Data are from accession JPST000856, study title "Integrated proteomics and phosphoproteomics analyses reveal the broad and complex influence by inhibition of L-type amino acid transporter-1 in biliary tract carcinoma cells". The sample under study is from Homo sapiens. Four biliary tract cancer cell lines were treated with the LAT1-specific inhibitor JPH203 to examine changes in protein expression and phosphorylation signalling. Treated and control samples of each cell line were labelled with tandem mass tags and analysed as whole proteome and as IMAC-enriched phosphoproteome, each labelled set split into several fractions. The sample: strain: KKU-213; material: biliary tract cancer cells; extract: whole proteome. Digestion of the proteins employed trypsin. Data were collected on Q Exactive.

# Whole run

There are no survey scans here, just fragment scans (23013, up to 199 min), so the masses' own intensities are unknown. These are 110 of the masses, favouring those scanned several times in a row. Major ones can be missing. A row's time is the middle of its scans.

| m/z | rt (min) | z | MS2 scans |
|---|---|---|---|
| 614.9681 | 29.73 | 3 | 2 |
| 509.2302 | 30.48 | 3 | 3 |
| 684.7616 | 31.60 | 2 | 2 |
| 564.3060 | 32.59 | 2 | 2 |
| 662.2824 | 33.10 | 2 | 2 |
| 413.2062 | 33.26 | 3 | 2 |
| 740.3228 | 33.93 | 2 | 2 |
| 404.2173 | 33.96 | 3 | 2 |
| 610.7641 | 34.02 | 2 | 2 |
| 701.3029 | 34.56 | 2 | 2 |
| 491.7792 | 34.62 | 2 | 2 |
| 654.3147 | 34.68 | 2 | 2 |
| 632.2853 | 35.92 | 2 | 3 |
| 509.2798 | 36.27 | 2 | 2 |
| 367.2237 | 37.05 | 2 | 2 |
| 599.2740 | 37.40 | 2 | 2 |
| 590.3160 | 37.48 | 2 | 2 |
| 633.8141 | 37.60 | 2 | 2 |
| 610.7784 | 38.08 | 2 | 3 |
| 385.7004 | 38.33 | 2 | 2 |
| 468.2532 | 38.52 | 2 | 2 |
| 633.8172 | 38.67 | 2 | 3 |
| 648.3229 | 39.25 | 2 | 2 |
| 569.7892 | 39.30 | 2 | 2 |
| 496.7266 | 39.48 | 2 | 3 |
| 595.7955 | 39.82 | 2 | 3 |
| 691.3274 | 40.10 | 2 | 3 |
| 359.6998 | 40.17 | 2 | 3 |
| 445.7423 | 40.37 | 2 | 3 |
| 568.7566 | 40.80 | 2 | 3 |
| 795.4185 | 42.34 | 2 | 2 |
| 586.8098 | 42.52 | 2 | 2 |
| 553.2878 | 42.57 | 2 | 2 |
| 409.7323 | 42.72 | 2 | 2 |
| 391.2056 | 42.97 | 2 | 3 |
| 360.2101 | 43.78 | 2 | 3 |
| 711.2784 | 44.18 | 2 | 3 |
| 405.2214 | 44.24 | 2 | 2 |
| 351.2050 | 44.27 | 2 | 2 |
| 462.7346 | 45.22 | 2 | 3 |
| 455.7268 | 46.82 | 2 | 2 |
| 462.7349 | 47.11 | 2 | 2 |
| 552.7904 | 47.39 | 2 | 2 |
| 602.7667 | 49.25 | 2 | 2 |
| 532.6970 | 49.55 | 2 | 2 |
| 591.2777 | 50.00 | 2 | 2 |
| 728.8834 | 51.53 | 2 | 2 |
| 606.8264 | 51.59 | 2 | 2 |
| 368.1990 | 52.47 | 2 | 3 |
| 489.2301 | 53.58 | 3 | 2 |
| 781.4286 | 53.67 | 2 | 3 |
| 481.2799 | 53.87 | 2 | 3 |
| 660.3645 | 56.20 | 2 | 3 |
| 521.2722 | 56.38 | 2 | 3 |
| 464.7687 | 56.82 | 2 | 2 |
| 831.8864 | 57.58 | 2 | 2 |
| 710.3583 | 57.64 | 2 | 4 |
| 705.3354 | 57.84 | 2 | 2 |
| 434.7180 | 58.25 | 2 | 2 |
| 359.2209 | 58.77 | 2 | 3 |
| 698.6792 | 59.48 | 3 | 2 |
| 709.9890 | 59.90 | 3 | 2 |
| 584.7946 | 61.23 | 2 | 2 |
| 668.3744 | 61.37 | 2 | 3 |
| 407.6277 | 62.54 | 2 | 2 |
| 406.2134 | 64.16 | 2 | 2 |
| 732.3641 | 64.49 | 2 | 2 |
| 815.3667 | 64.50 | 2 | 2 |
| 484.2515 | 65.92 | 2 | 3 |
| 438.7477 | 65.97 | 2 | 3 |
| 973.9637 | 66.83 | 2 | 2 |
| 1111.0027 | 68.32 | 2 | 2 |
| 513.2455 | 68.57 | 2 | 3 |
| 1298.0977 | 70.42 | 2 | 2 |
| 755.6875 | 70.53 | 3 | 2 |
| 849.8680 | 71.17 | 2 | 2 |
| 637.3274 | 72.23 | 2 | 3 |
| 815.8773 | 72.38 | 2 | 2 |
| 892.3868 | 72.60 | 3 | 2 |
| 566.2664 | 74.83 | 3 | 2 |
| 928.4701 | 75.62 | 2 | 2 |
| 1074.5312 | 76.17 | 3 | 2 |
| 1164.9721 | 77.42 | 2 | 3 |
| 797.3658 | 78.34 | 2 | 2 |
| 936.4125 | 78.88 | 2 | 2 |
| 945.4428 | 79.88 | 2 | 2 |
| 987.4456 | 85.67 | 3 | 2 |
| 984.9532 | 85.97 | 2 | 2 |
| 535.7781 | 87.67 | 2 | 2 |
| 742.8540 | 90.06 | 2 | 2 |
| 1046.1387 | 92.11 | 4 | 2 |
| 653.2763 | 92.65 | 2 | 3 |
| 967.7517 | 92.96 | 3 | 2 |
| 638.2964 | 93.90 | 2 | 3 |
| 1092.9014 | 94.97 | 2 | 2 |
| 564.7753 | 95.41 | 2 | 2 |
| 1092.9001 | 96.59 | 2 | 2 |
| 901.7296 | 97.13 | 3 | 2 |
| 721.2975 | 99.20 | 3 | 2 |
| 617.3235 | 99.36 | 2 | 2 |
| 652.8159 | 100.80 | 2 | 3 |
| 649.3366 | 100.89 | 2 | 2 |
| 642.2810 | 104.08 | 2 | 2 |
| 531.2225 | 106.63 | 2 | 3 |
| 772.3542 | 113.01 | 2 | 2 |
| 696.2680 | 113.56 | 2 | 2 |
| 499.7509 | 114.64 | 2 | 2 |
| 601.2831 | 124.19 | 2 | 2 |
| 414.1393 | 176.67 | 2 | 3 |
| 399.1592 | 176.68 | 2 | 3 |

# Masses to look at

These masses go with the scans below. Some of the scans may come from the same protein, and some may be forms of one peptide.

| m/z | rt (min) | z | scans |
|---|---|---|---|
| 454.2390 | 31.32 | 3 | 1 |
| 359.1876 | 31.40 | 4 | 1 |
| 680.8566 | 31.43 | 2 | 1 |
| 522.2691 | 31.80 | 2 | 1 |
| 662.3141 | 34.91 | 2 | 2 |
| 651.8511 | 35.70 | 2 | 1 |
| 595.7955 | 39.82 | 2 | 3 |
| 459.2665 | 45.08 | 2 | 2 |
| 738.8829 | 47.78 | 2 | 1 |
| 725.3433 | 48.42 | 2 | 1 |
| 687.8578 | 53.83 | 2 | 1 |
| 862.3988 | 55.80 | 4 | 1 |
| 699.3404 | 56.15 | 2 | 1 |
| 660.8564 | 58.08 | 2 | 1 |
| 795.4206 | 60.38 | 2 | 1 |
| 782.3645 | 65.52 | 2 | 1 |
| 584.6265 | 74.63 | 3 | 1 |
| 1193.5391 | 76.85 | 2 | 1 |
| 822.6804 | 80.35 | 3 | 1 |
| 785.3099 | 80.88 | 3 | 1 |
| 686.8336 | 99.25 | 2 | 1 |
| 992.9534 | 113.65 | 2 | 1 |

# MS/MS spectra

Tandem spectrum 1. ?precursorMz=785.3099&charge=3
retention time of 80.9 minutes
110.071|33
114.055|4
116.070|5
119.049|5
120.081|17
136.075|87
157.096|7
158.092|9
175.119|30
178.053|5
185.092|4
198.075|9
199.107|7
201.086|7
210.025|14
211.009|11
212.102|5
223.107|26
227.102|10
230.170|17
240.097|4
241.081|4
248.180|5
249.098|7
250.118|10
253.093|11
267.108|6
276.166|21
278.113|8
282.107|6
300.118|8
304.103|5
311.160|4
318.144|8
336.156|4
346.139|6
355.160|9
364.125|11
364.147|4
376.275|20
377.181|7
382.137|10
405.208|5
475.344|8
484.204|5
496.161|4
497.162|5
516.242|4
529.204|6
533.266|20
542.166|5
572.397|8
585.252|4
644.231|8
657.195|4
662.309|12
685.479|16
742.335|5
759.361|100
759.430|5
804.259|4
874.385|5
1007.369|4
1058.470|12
What each peak is:
759.361	y6
136.075	immonium Y
110.071	immonium H
175.119	y1
276.166	y2
533.266	y4
120.081	immonium F
662.309	y5
1058.470	y9
364.125	internal DEH-H2O
253.093	internal HD
382.137	internal DEH
227.102	internal EP
355.160	internal PEQ
158.092	y1-NH3
300.118	internal PSD
249.098	internal EH-H2O
201.086	b2
199.107	internal EP-CO
157.096	internal PS-CO
267.108	internal EH
529.204	internal FDEH
346.139	b3-H2O
282.107	internal PSD-H2O
484.204	internal PEQE
542.166	internal EHDC[+57.0215]
742.335	y6-NH3
874.385	y7
497.162	internal DEHD
405.208	y3
516.242	y4-NH3
185.092	internal PS
336.156	a3
114.055	b1
585.252	y10-H2O 2+
1007.369	b8
364.147	b3
Proposed peptides: {"[+42.0106]-ASYFDEHDC[+57.0215]EPSDPEQETR": "99%"}
Protein: E3 ubiquitin-protein ligase RNF181 (RNF181, Q9P0P0)

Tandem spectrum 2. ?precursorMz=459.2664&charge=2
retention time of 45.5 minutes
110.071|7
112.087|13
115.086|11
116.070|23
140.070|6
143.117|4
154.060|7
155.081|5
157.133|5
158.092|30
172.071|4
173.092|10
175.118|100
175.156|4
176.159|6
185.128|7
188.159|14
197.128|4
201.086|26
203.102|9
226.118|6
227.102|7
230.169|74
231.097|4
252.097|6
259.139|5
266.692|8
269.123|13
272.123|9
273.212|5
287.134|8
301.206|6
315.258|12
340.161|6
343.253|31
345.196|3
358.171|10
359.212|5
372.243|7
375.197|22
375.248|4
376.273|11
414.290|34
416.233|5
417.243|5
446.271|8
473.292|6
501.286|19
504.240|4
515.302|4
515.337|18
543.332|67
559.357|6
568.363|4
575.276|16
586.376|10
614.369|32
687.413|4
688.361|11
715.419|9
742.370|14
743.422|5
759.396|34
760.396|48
What each peak is: nothing assigned
Proposed peptides: not identified

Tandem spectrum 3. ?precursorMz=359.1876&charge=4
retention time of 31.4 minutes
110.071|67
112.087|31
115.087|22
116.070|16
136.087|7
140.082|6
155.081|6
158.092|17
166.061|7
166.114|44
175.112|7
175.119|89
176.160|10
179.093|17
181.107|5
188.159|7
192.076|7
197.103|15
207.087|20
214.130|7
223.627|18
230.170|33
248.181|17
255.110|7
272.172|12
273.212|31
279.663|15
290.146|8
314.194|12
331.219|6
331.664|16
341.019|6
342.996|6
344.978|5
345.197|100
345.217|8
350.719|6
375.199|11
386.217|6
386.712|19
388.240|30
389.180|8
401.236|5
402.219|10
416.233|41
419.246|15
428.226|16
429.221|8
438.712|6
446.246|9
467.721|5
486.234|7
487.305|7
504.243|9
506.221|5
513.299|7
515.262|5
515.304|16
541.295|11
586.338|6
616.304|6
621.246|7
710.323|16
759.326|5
What each peak is:
345.197	b1
175.119	y1
166.114	y2 2+
230.170	whole tag
112.087	immonium R-NH3
386.712	b5 2+
223.627	y3 2+
158.092	y1-NH3
331.664	y5 2+
428.226	internal GRVD
279.663	b3 2+
314.194	y2-NH3
541.295	b3-NH3
402.219	b2
446.246	y3
429.221	y3-NH3
389.180	y6 2+
486.234	b7-NH3 2+
331.219	y2
438.712	y7 2+
Proposed peptides: {"[+229.1629]-N[+0.9840]GRVDSEDRR": "99%"}
Protein: Ubiquitin carboxyl-terminal hydrolase 39 (USP39, Q53GS9)

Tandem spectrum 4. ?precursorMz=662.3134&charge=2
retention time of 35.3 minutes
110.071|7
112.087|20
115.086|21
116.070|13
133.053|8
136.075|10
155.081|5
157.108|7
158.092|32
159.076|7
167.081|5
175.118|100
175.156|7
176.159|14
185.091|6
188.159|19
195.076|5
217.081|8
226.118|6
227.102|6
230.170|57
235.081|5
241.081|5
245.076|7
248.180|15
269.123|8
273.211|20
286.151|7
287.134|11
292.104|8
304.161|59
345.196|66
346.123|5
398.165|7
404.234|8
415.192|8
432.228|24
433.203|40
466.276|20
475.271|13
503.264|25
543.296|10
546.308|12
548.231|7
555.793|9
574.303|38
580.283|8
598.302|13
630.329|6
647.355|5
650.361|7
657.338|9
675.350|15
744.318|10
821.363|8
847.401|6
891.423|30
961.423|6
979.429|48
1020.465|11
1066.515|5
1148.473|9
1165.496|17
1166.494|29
What each peak is:
175.118	y1
345.196	b1
304.161	y2
230.170	whole tag
979.429	y9
433.203	y3
574.303	b4
158.092	y1-NH3
891.423	b7
503.264	b3
432.228	b2
112.087	immonium R-NH3
675.350	b5
475.271	a3
546.308	a4
1020.465	b8
287.134	y2-NH3
657.338	b5-H2O
415.192	y3-H2O
217.081	internal TD
404.234	a2
821.363	y7
159.076	internal SA
286.151	y2-H2O
157.108	y1-H2O
548.231	y4
245.076	internal DE
961.423	y9-H2O
647.355	a5
346.123	internal TDE
Proposed peptides: {"[+229.1629]-DSAATTDEER": "99%"}
Protein: DNA damage-binding protein 1 (DDB1, Q16531)

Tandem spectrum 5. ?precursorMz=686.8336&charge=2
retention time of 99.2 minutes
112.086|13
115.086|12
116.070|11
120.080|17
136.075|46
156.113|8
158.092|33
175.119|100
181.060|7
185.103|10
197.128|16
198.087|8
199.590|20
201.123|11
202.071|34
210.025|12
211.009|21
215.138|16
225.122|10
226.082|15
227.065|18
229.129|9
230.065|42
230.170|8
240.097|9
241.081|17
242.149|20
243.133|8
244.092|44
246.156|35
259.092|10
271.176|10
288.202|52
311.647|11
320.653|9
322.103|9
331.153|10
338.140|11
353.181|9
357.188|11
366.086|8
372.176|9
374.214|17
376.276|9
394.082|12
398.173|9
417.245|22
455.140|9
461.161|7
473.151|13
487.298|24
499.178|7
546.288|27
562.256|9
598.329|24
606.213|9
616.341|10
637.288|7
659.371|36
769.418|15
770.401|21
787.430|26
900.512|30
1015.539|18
What each peak is: nothing assigned
Proposed peptides: no confident match

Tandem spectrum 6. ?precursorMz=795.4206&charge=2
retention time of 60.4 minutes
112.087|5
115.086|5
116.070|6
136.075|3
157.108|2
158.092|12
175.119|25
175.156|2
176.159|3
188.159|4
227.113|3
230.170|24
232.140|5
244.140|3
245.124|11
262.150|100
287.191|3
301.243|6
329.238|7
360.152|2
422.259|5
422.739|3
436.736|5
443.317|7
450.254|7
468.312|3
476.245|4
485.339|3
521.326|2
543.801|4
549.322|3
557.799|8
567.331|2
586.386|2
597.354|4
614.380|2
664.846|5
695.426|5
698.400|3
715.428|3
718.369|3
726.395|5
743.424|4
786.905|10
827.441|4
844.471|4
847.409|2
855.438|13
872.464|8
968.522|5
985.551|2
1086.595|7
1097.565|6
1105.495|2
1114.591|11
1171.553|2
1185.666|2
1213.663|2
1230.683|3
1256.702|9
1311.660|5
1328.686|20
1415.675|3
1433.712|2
What each peak is:
262.150	y2
175.119	y1
230.170	whole tag
1328.686	b9
855.438	b5-NH3
158.092	y1-NH3
245.124	y2-NH3
1114.591	b7
786.905	parent-NH3 2+
557.799	b7 2+
872.464	b5
1086.595	a7
329.238	b1
301.243	a1
1097.565	b7-NH3
664.846	b9 2+
968.522	b6-NH3
436.736	b5 2+
112.087	immonium R-NH3
1311.660	b9-NH3
726.395	b4-NH3
844.471	a5
597.354	b3-NH3
743.424	b4
476.245	y4
244.140	y2-H2O
715.428	a4
718.369	y6
468.312	b2-NH3
485.339	b2
1185.666	a8
1213.663	b8
157.108	y1-H2O
847.409	y7
1105.495	y9
360.152	y3-NH3
614.380	b3
985.551	b6
586.386	a3
Proposed peptides: {"[+229.1629]-VREEEIEVDSR": "99%"}
Protein: Nucleolar and coiled-body phosphoprotein 1 (NOLC1, Q14978)

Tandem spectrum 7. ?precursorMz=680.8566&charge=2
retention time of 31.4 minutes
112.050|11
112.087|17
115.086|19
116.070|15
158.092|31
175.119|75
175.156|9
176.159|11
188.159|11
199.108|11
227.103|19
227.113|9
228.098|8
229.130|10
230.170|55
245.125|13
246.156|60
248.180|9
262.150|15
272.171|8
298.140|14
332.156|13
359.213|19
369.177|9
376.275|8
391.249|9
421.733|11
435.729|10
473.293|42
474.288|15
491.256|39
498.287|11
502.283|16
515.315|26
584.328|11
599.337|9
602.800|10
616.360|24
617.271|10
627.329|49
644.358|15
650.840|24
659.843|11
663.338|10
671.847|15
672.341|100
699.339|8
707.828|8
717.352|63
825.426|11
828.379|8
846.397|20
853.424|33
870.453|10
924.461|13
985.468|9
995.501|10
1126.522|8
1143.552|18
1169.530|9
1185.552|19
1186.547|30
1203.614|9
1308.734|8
What each peak is:
672.341	parent-NH3 2+
175.119	y1
717.352	y7
230.170	whole tag
627.329	b3-NH3
491.256	y5
853.424	b5-NH3
158.092	y1-NH3
515.315	b2
616.360	a3
846.397	y8
227.103	internal EP
359.213	b1
112.087	immonium R-NH3
671.847	parent-H2O 2+
262.150	y2
644.358	b3
298.140	internal PEA
332.156	y3-NH3
924.461	b6-NH3
245.125	y2-NH3
199.108	internal EP-CO
498.287	b2-NH3
995.501	b7-NH3
870.453	b5
435.729	b5 2+
985.468	y9-NH3
369.177	internal PEAA
828.379	y8-H2O
699.339	y7-H2O
Proposed peptides: {"[+229.1629]-EREPEAASSR": "99%"}
Protein: Ubiquitin carboxyl-terminal hydrolase 39 (USP39, Q53GS9)

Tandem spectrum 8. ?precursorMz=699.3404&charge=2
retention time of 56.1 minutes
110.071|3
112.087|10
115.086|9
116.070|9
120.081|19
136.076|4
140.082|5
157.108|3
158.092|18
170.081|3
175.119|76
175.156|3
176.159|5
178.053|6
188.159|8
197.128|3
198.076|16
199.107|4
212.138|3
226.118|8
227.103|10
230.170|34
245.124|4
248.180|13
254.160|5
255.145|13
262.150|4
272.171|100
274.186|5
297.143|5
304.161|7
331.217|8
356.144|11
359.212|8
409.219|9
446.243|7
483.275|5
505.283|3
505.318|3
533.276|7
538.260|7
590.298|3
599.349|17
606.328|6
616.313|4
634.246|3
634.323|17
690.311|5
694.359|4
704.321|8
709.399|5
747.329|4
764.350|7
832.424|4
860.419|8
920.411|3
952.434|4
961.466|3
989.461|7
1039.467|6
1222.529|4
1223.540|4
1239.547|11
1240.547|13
What each peak is:
175.119	y1
230.170	whole tag
120.081	immonium F
158.092	y1-NH3
634.323	b4
356.144	internal PEE
112.087	immonium R-NH3
409.219	y3
860.419	b6
331.217	a1
359.212	b1
533.276	b3
446.243	b2
764.350	y6
538.260	y4
989.461	b7
606.328	a4
1039.467	y9
245.124	y2-NH3
832.424	a6
616.313	b4-H2O
952.434	y8
747.329	y6-NH3
262.150	y2
157.108	y1-H2O
505.283	a3
961.466	a7
Proposed peptides: {"[+229.1629]-ESSTPEEFSR": "99%"}
Protein: Citron Rho-interacting kinase (CIT, O14578)

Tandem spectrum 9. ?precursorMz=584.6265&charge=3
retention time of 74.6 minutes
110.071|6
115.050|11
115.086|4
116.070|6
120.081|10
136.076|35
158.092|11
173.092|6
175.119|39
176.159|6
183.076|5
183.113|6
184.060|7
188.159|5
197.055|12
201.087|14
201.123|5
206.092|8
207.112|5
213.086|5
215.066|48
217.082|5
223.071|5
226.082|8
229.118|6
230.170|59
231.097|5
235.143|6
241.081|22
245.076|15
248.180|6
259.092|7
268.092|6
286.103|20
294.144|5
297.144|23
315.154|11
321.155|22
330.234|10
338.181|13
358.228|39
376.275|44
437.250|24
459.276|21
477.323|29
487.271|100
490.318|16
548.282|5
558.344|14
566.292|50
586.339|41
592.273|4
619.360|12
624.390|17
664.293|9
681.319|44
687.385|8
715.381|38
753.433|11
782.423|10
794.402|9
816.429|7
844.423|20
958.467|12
What each peak is:
487.271	b2
230.170	whole tag
566.292	y4
681.319	y5
586.339	b3
175.119	y1
358.228	b1
715.381	b4
136.076	immonium Y
437.250	y3
321.155	y2-NH3
241.081	internal EE-H2O
459.276	a2
844.423	b5
245.076	internal N[+0.9840]E
558.344	a3
338.181	y2
958.467	b6
158.092	y1-NH3
330.234	a1
664.293	y5-NH3
794.402	y6
687.385	a4
259.092	internal EE
816.429	a5
229.118	internal EV
548.282	y4-H2O
201.123	internal EV-CO
231.097	internal EE-CO
217.082	internal N[+0.9840]E-CO
Proposed peptides: {"[+229.1629]-QEVEENLN[+0.9840]EVYR": "99%"}
Protein: Integrin beta-4 (ITGB4, P16144)

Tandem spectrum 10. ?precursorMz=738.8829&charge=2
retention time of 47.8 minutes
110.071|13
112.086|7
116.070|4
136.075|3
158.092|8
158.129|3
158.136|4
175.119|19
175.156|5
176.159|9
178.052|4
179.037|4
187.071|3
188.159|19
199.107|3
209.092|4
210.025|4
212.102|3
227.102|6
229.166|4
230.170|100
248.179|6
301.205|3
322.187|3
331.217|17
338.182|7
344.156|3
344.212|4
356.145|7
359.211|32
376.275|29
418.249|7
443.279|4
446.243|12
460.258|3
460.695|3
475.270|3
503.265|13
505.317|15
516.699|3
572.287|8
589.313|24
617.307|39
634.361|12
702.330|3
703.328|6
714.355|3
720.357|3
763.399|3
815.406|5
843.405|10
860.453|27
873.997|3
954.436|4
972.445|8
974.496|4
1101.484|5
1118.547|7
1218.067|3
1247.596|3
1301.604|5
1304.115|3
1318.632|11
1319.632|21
What each peak is:
230.170	whole tag
617.307	b4
359.211	b1
376.275	y1
860.453	y5
589.313	a4
331.217	a1
505.317	y2
503.265	b3
446.243	b2
634.361	y3
843.405	b6
972.445	b7
356.145	internal PEE
418.249	a2
1118.547	y8
227.102	internal PE
1101.484	b8
815.406	a6
974.496	y6
954.436	b7-H2O
209.092	internal PE-H2O
714.355	b5
212.102	internal NP
475.270	a3
199.107	internal PE-CO
763.399	y4
Proposed peptides: {"[+229.1629]-ESGNPEEEK[+229.1629]": "99%"}
Protein: Midasin (MDN1, Q9NU22)

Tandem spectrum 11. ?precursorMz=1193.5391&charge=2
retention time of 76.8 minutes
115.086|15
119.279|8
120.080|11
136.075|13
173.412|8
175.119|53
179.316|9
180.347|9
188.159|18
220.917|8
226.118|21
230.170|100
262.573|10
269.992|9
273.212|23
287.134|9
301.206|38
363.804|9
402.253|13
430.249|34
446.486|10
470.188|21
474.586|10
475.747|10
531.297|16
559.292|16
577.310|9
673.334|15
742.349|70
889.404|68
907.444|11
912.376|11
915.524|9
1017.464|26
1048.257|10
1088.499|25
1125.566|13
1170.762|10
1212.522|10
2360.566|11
What each peak is:
230.170	whole tag
742.349	y6
889.404	b6
175.119	y1
301.206	b1
430.249	b2
1017.464	b7
1088.499	b8
273.212	a1
226.118	internal PQ
470.188	internal PQED
531.297	a3
559.292	b3
673.334	b4
136.075	immonium Y
402.253	a2
120.080	immonium F
287.134	y2-NH3
Proposed peptides: {"[+229.1629]-AEENTDQASPQEDYAGFER": "99%"}
Protein: Midasin (MDN1, Q9NU22)

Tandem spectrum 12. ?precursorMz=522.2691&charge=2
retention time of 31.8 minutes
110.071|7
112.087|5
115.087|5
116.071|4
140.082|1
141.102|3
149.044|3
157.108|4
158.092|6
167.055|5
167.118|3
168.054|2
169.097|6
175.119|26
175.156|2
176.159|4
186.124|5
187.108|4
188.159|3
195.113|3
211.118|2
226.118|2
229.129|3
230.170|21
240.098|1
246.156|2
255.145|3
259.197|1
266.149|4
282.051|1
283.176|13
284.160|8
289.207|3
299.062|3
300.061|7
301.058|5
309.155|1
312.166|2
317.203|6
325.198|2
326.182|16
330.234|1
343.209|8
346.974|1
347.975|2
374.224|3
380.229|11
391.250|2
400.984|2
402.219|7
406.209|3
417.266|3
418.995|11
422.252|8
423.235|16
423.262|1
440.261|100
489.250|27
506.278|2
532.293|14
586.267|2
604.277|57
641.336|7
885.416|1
What each peak is:
440.261	y4
604.277	b4
489.250	b3
175.119	y1
230.170	whole tag
423.235	y4-NH3
326.182	y3-NH3
422.252	y4-H2O
343.209	y3
317.203	b1
158.092	y1-NH3
169.097	internal PA
112.087	immonium R-NH3
266.149	internal PPA
157.108	y1-H2O
374.224	b2
195.113	internal PP
141.102	internal PA-CO
167.118	internal PP-CO
229.129	y2-NH3
289.207	a1
246.156	y2
586.267	b4-H2O
325.198	y3-H2O
Proposed peptides: {"[+229.1629]-SGDDPPAR": "99%"}
Protein: Ubiquitin carboxyl-terminal hydrolase 36 (USP36, Q9P275)

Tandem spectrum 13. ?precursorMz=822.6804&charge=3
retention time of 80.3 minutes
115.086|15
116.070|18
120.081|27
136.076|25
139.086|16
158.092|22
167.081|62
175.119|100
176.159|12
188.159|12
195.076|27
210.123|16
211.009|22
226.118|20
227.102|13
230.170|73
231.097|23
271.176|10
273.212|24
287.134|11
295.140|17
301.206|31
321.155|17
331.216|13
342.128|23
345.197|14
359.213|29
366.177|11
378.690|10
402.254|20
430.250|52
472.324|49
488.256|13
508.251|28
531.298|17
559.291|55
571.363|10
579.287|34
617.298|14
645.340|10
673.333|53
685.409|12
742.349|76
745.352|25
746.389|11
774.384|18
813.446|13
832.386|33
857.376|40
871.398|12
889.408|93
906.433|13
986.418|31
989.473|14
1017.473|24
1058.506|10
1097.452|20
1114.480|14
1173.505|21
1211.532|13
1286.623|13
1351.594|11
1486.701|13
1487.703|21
Against scan 11, this peptide measures about 79.96 Da heavier. Shared peaks include that scan's b1, b2, b3, b4, b6, b7, y1 and y6.
What each peak is:
175.119	y1
889.408	b6
742.349	y6
230.170	whole tag
559.291	b3
673.333	b4
430.250	b2
857.376	y7
579.287	y5
301.206	b1
986.418	y8
508.251	y4
120.081	immonium F
136.076	immonium Y
1017.473	b7
273.212	a1
158.092	y1-NH3
226.118	y3 2+
1097.452	y9-NH3
402.254	a2
774.384	b5
531.298	a3
1114.480	y9
989.473	a7
1211.532	y10
871.398	b6-H2O
746.389	a5
287.134	y2-NH3
1351.594	y12-H3PO4
645.340	a4
Proposed peptides: {"[+229.1629]-AEENTDQAS[+79.9663]PQEDYAGFER": "99%"}
Protein: Midasin (MDN1, Q9NU22)

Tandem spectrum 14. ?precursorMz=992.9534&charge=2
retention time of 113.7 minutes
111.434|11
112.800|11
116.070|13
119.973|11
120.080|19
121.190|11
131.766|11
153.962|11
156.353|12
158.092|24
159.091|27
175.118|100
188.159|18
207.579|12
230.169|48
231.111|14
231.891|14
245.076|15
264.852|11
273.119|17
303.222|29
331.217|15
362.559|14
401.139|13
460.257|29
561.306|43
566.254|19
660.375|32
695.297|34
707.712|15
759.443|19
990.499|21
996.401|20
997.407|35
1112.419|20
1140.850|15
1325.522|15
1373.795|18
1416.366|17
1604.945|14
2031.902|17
What each peak is:
175.118	y1
230.169	whole tag
561.306	b3
695.297	y5
660.375	b4
460.257	b2
303.222	a1
159.091	immonium W
158.092	y1-NH3
996.401	y7
566.254	y4
759.443	b5
120.080	immonium F
273.119	y2-NH3
331.217	b1
245.076	internal DE
1325.522	y10
Proposed peptides: {"[+229.1629]-TETVVDDWDEEFDR": "99%"}
Protein: Ubiquitin carboxyl-terminal hydrolase 36 (USP36, Q9P275)

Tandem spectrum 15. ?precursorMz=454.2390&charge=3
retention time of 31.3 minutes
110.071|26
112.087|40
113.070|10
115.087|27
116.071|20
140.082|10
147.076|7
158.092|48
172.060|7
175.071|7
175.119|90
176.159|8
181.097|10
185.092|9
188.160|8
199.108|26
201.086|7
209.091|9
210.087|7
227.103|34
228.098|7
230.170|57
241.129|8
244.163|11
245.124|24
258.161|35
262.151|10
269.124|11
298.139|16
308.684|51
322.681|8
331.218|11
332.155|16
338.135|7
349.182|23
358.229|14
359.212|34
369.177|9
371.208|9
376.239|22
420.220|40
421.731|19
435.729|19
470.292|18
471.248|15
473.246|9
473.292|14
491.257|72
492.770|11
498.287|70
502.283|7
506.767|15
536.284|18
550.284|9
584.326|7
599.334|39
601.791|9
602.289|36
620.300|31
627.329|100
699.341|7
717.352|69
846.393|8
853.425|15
Same neutral mass as scan 7, in a different charge state and at about the same time. The peaks in common include that scan's b1, b5 2+, y1, y2, y5, y7 and y8.
What each peak is:
627.329	b3-NH3
175.119	y1
491.257	y5
498.287	b2-NH3
717.352	y7
230.170	whole tag
158.092	y1-NH3
112.087	immonium R-NH3
420.220	y4
602.289	y6-H2O
258.161	b2 2+
227.103	internal EP
359.212	b1
620.300	y6
199.108	internal EP-CO
245.124	y2-NH3
349.182	y3
435.729	b5 2+
298.139	internal PEA
332.155	y3-NH3
853.425	b5-NH3
506.767	b7 2+
471.248	b6 2+
331.218	a1
262.151	y2
473.246	y5-H2O
371.208	b4 2+
369.177	internal PEAA
209.091	internal EP-H2O
550.284	b8 2+
846.393	y8
322.681	b3 2+
201.086	internal EA
699.341	y7-H2O
147.076	internal SS-CO
175.071	internal SS
Proposed peptides: {"[+229.1629]-EREPEAASSR": "99%"}
Protein: Ubiquitin carboxyl-terminal hydrolase 39 (USP39, Q53GS9)

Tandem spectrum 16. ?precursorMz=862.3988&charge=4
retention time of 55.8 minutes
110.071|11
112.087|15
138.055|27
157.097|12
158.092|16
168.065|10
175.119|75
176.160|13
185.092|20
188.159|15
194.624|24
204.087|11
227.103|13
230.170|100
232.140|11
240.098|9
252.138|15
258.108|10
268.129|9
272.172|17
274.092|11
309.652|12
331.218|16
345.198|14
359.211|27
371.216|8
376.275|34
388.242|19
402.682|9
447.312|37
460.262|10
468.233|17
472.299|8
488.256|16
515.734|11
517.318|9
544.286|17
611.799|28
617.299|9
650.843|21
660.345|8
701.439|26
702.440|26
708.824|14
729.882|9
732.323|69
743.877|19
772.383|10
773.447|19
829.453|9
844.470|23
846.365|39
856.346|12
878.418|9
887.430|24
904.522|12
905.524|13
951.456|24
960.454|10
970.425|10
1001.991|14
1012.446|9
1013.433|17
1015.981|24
What each peak is:
230.170	whole tag
175.119	y1
732.323	b4
846.365	b5
359.211	b1
194.624	y3 2+
887.430	b12 2+
1015.981	b14 2+
951.456	b13 2+
650.843	b7 2+
185.092	internal PS
388.242	y3
743.877	b9 2+
1013.433	y9-NH3
331.218	y2
158.092	y1-NH3
488.256	b2
252.138	y4 2+
112.087	immonium R-NH3
708.824	y13 2+
227.103	internal EP
157.097	internal PS-CO
309.652	y5 2+
515.734	y9 2+
258.108	internal EQ
460.262	a2
772.383	b10 2+
878.418	b12-H2O 2+
240.098	internal EQ-H2O
402.682	y7 2+
617.299	b3
1012.446	y9-H2O
371.216	y3-NH3
Proposed peptides: {"[+229.1629]-EEEDNPK[+229.1629]GEGTEQEPSTTPEADDDGRR": "99%"}
Protein: Cleavage and polyadenylation specificity factor subunit 1 (CPSF1, Q10570)

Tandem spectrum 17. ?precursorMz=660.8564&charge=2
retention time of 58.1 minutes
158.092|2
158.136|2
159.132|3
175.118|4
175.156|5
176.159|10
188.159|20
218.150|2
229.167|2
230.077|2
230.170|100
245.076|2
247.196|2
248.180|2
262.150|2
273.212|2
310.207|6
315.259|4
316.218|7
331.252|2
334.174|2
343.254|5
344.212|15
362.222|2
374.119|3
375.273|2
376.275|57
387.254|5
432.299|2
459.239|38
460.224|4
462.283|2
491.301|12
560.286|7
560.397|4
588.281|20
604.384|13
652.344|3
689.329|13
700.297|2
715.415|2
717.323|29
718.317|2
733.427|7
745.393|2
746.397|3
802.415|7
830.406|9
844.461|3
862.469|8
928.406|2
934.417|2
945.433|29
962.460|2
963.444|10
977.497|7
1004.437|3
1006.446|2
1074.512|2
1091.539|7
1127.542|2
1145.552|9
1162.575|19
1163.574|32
What each peak is: nothing assigned
Proposed peptides: none found

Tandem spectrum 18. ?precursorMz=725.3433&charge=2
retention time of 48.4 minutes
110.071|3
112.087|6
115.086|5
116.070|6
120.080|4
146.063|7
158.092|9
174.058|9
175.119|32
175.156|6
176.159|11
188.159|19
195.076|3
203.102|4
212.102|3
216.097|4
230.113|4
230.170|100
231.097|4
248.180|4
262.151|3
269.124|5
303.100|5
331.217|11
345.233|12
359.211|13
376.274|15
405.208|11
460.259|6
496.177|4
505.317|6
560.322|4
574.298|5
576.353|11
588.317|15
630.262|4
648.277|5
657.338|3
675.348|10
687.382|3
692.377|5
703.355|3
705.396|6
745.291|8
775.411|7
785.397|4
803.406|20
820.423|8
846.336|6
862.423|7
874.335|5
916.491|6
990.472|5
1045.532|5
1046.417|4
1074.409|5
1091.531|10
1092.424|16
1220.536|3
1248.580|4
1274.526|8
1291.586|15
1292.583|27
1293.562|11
What each peak is:
230.170	whole tag
376.274	y1
576.353	y3
174.058	b1
820.423	y5
745.291	b6
146.063	a1
705.396	y4
505.317	y2
846.336	a7
112.087	immonium R-NH3
874.335	b7
303.100	b2
574.298	y8 2+
1074.409	b9
1046.417	a9
630.262	b5
687.382	y4-H2O
Proposed peptides: {"[+42.0106]-MEGNRDEAEK[+229.1629]": "99%"}
Protein: DnaJ homolog subfamily B member 14 (DNAJB14, Q8TBM8)

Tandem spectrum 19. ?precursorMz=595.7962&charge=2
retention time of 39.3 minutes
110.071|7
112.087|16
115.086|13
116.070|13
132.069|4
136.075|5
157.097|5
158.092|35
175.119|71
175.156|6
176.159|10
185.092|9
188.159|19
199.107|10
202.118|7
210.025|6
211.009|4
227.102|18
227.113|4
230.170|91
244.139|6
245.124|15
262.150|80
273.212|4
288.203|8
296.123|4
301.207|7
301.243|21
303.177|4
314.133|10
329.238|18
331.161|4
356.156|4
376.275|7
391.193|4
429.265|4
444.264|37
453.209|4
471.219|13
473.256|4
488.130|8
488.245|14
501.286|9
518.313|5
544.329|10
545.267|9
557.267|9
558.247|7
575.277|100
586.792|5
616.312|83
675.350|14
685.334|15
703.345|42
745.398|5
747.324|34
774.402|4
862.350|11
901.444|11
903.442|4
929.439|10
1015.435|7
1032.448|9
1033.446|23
What each peak is:
575.277	y5
230.170	whole tag
616.312	b4
262.150	y2
175.119	y1
703.345	b5
444.264	b2
158.092	y1-NH3
747.324	y7
301.243	a1
329.238	b1
227.102	internal PE
112.087	immonium R-NH3
245.124	y2-NH3
685.334	b5-H2O
675.350	a5
488.245	y4
471.219	y4-NH3
901.444	a7
862.350	y8
314.133	internal SPE
199.107	internal PE-CO
929.439	b7
557.267	y5-H2O
501.286	b3
185.092	internal SP
558.247	y5-NH3
244.139	y2-H2O
157.097	internal SP-CO
586.792	parent-H2O 2+
296.123	internal SPE-H2O
391.193	y3
Proposed peptides: {"[+229.1629]-VDGDSPESR": "99%"}
Protein: Integrin beta-4 (ITGB4, P16144)

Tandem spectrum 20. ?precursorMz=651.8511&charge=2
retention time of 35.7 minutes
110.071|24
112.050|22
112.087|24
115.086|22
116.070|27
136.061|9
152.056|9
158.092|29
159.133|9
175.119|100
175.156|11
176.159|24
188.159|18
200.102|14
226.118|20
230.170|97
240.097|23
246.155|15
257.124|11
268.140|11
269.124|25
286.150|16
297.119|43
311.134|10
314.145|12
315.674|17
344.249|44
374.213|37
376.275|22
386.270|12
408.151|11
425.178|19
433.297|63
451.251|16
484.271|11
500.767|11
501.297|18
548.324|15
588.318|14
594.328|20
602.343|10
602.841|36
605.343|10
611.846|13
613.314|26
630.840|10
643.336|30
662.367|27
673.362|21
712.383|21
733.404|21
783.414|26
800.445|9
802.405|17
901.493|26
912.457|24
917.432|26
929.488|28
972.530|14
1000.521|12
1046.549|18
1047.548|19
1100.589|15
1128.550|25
What each peak is:
175.119	y1
230.170	whole tag
374.213	y3
643.336	parent-NH3 2+
158.092	y1-NH3
929.488	b6
901.493	a6
917.432	y8
783.414	b5-NH3
613.314	b3-NH3
912.457	b6-NH3
112.087	immonium R-NH3
712.383	b4-NH3
673.362	y6
501.297	b2
802.405	y7
286.150	y2-NH3
972.530	a7
1000.521	b7
386.270	b1
484.271	b2-NH3
500.767	b7 2+
602.343	a3
800.445	b5
Proposed peptides: {"[+229.1629]-RDEVAEAQR": "99%"}
Protein: E3 ubiquitin-protein ligase RNF10 (RNF10, Q8N5U6)

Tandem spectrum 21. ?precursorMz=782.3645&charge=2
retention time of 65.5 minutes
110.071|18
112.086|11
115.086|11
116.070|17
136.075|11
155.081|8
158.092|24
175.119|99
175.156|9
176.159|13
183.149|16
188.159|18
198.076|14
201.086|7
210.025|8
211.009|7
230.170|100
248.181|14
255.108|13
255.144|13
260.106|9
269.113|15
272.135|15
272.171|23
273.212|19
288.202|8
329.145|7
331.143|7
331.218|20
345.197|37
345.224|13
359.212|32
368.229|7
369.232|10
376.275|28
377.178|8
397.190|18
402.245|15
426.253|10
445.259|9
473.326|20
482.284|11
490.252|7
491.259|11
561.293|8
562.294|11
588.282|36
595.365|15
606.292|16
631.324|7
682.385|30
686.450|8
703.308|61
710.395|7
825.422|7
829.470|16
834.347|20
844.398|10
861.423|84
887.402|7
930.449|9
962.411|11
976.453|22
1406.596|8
What each peak is: nothing assigned
Proposed peptides: no reliable match

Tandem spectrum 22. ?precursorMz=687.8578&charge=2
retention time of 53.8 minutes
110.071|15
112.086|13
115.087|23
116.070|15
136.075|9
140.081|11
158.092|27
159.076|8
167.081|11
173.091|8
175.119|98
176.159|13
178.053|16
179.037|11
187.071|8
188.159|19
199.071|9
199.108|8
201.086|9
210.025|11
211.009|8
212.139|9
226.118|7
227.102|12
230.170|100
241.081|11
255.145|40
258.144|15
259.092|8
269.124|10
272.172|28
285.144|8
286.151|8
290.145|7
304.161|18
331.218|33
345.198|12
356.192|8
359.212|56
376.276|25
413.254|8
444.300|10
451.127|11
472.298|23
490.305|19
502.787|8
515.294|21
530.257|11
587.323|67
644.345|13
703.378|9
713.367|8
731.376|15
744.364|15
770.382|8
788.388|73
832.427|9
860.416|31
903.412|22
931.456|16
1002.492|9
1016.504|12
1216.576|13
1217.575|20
What each peak is:
230.170	whole tag
175.119	y1
788.388	y8
587.323	b3
359.212	b1
255.145	y2-NH3
331.218	a1
860.416	b6
272.172	y2
158.092	y1-NH3
472.298	b2
903.412	y9
515.294	y5
931.456	b7
731.376	b5
644.345	b4
112.086	immonium R-NH3
1016.504	y10
444.300	a2
703.378	a5
832.427	a6
1002.492	b8
201.086	internal EA
173.091	internal AT
770.382	y8-H2O
713.367	b5-H2O
199.108	internal TP
356.192	y3-NH3
Proposed peptides: {"[+229.1629]-ELN[+0.9840]GSEAATPR": "99%"}
Protein: RNA polymerase II subunit A C-terminal domain phosphatase (CTDP1, Q9Y5B0)

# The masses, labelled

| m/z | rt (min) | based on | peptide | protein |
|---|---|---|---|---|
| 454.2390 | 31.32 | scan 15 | [+229.1629]-EREPEAASSR | USP39 |
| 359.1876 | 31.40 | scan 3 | [+229.1629]-N[+0.9840]GRVDSEDRR | USP39 |
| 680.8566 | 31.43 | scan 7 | [+229.1629]-EREPEAASSR | USP39 |
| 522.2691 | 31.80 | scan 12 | [+229.1629]-SGDDPPAR | USP36 |
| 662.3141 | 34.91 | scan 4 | [+229.1629]-DSAATTDEER | DDB1 |
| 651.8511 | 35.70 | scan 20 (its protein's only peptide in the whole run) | [+229.1629]-RDEVAEAQR | RNF10 (rests on one peptide) |
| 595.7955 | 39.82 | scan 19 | [+229.1629]-VDGDSPESR | ITGB4 |
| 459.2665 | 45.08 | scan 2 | no label | - |
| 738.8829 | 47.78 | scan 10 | [+229.1629]-ESGNPEEEK[+229.1629] | MDN1 |
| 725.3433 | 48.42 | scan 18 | [+42.0106]-MEGNRDEAEK[+229.1629] | DNAJB14 |
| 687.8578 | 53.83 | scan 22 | [+229.1629]-ELN[+0.9840]GSEAATPR | CTDP1 |
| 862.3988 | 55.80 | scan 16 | [+229.1629]-EEEDNPK[+229.1629]GEGTEQEPSTTPEADDDGRR | CPSF1 |
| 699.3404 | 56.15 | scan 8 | [+229.1629]-ESSTPEEFSR | CIT |
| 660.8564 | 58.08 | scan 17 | no label | - |
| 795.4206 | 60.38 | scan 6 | [+229.1629]-VREEEIEVDSR | NOLC1 |
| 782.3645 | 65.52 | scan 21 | no label | - |
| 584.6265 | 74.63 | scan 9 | [+229.1629]-QEVEENLN[+0.9840]EVYR | ITGB4 |
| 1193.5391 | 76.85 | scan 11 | [+229.1629]-AEENTDQASPQEDYAGFER | MDN1 |
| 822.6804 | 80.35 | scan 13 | [+229.1629]-AEENTDQAS[+79.9663]PQEDYAGFER | MDN1 |
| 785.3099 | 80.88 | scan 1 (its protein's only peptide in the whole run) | [+42.0106]-ASYFDEHDC[+57.0215]EPSDPEQETR | RNF181 (rests on one peptide) |
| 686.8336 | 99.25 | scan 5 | no label | - |
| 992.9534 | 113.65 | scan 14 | [+229.1629]-TETVVDDWDEEFDR | USP36 |

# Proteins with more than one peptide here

- Scans 3, 7 and 15: 2 peptides of Ubiquitin carboxyl-terminal hydrolase 39 (USP39, Q53GS9). These scans cover residues 35-44 and 92-101 of its 565 residues.
- Scans 9 and 19: 2 peptides of Integrin beta-4 (ITGB4, P16144). These scans cover residues 845-856 and 1692-1700 of its 1822 residues.
- Scans 10, 11 and 13: 2 peptides of Midasin (MDN1, Q9NU22). These scans cover residues 4530-4548 and 5299-5307 of its 5596 residues.
- Scans 12 and 14: 2 peptides of Ubiquitin carboxyl-terminal hydrolase 36 (USP36, Q9P275). These scans cover residues 75-82 and 1065-1078 of its 1123 residues.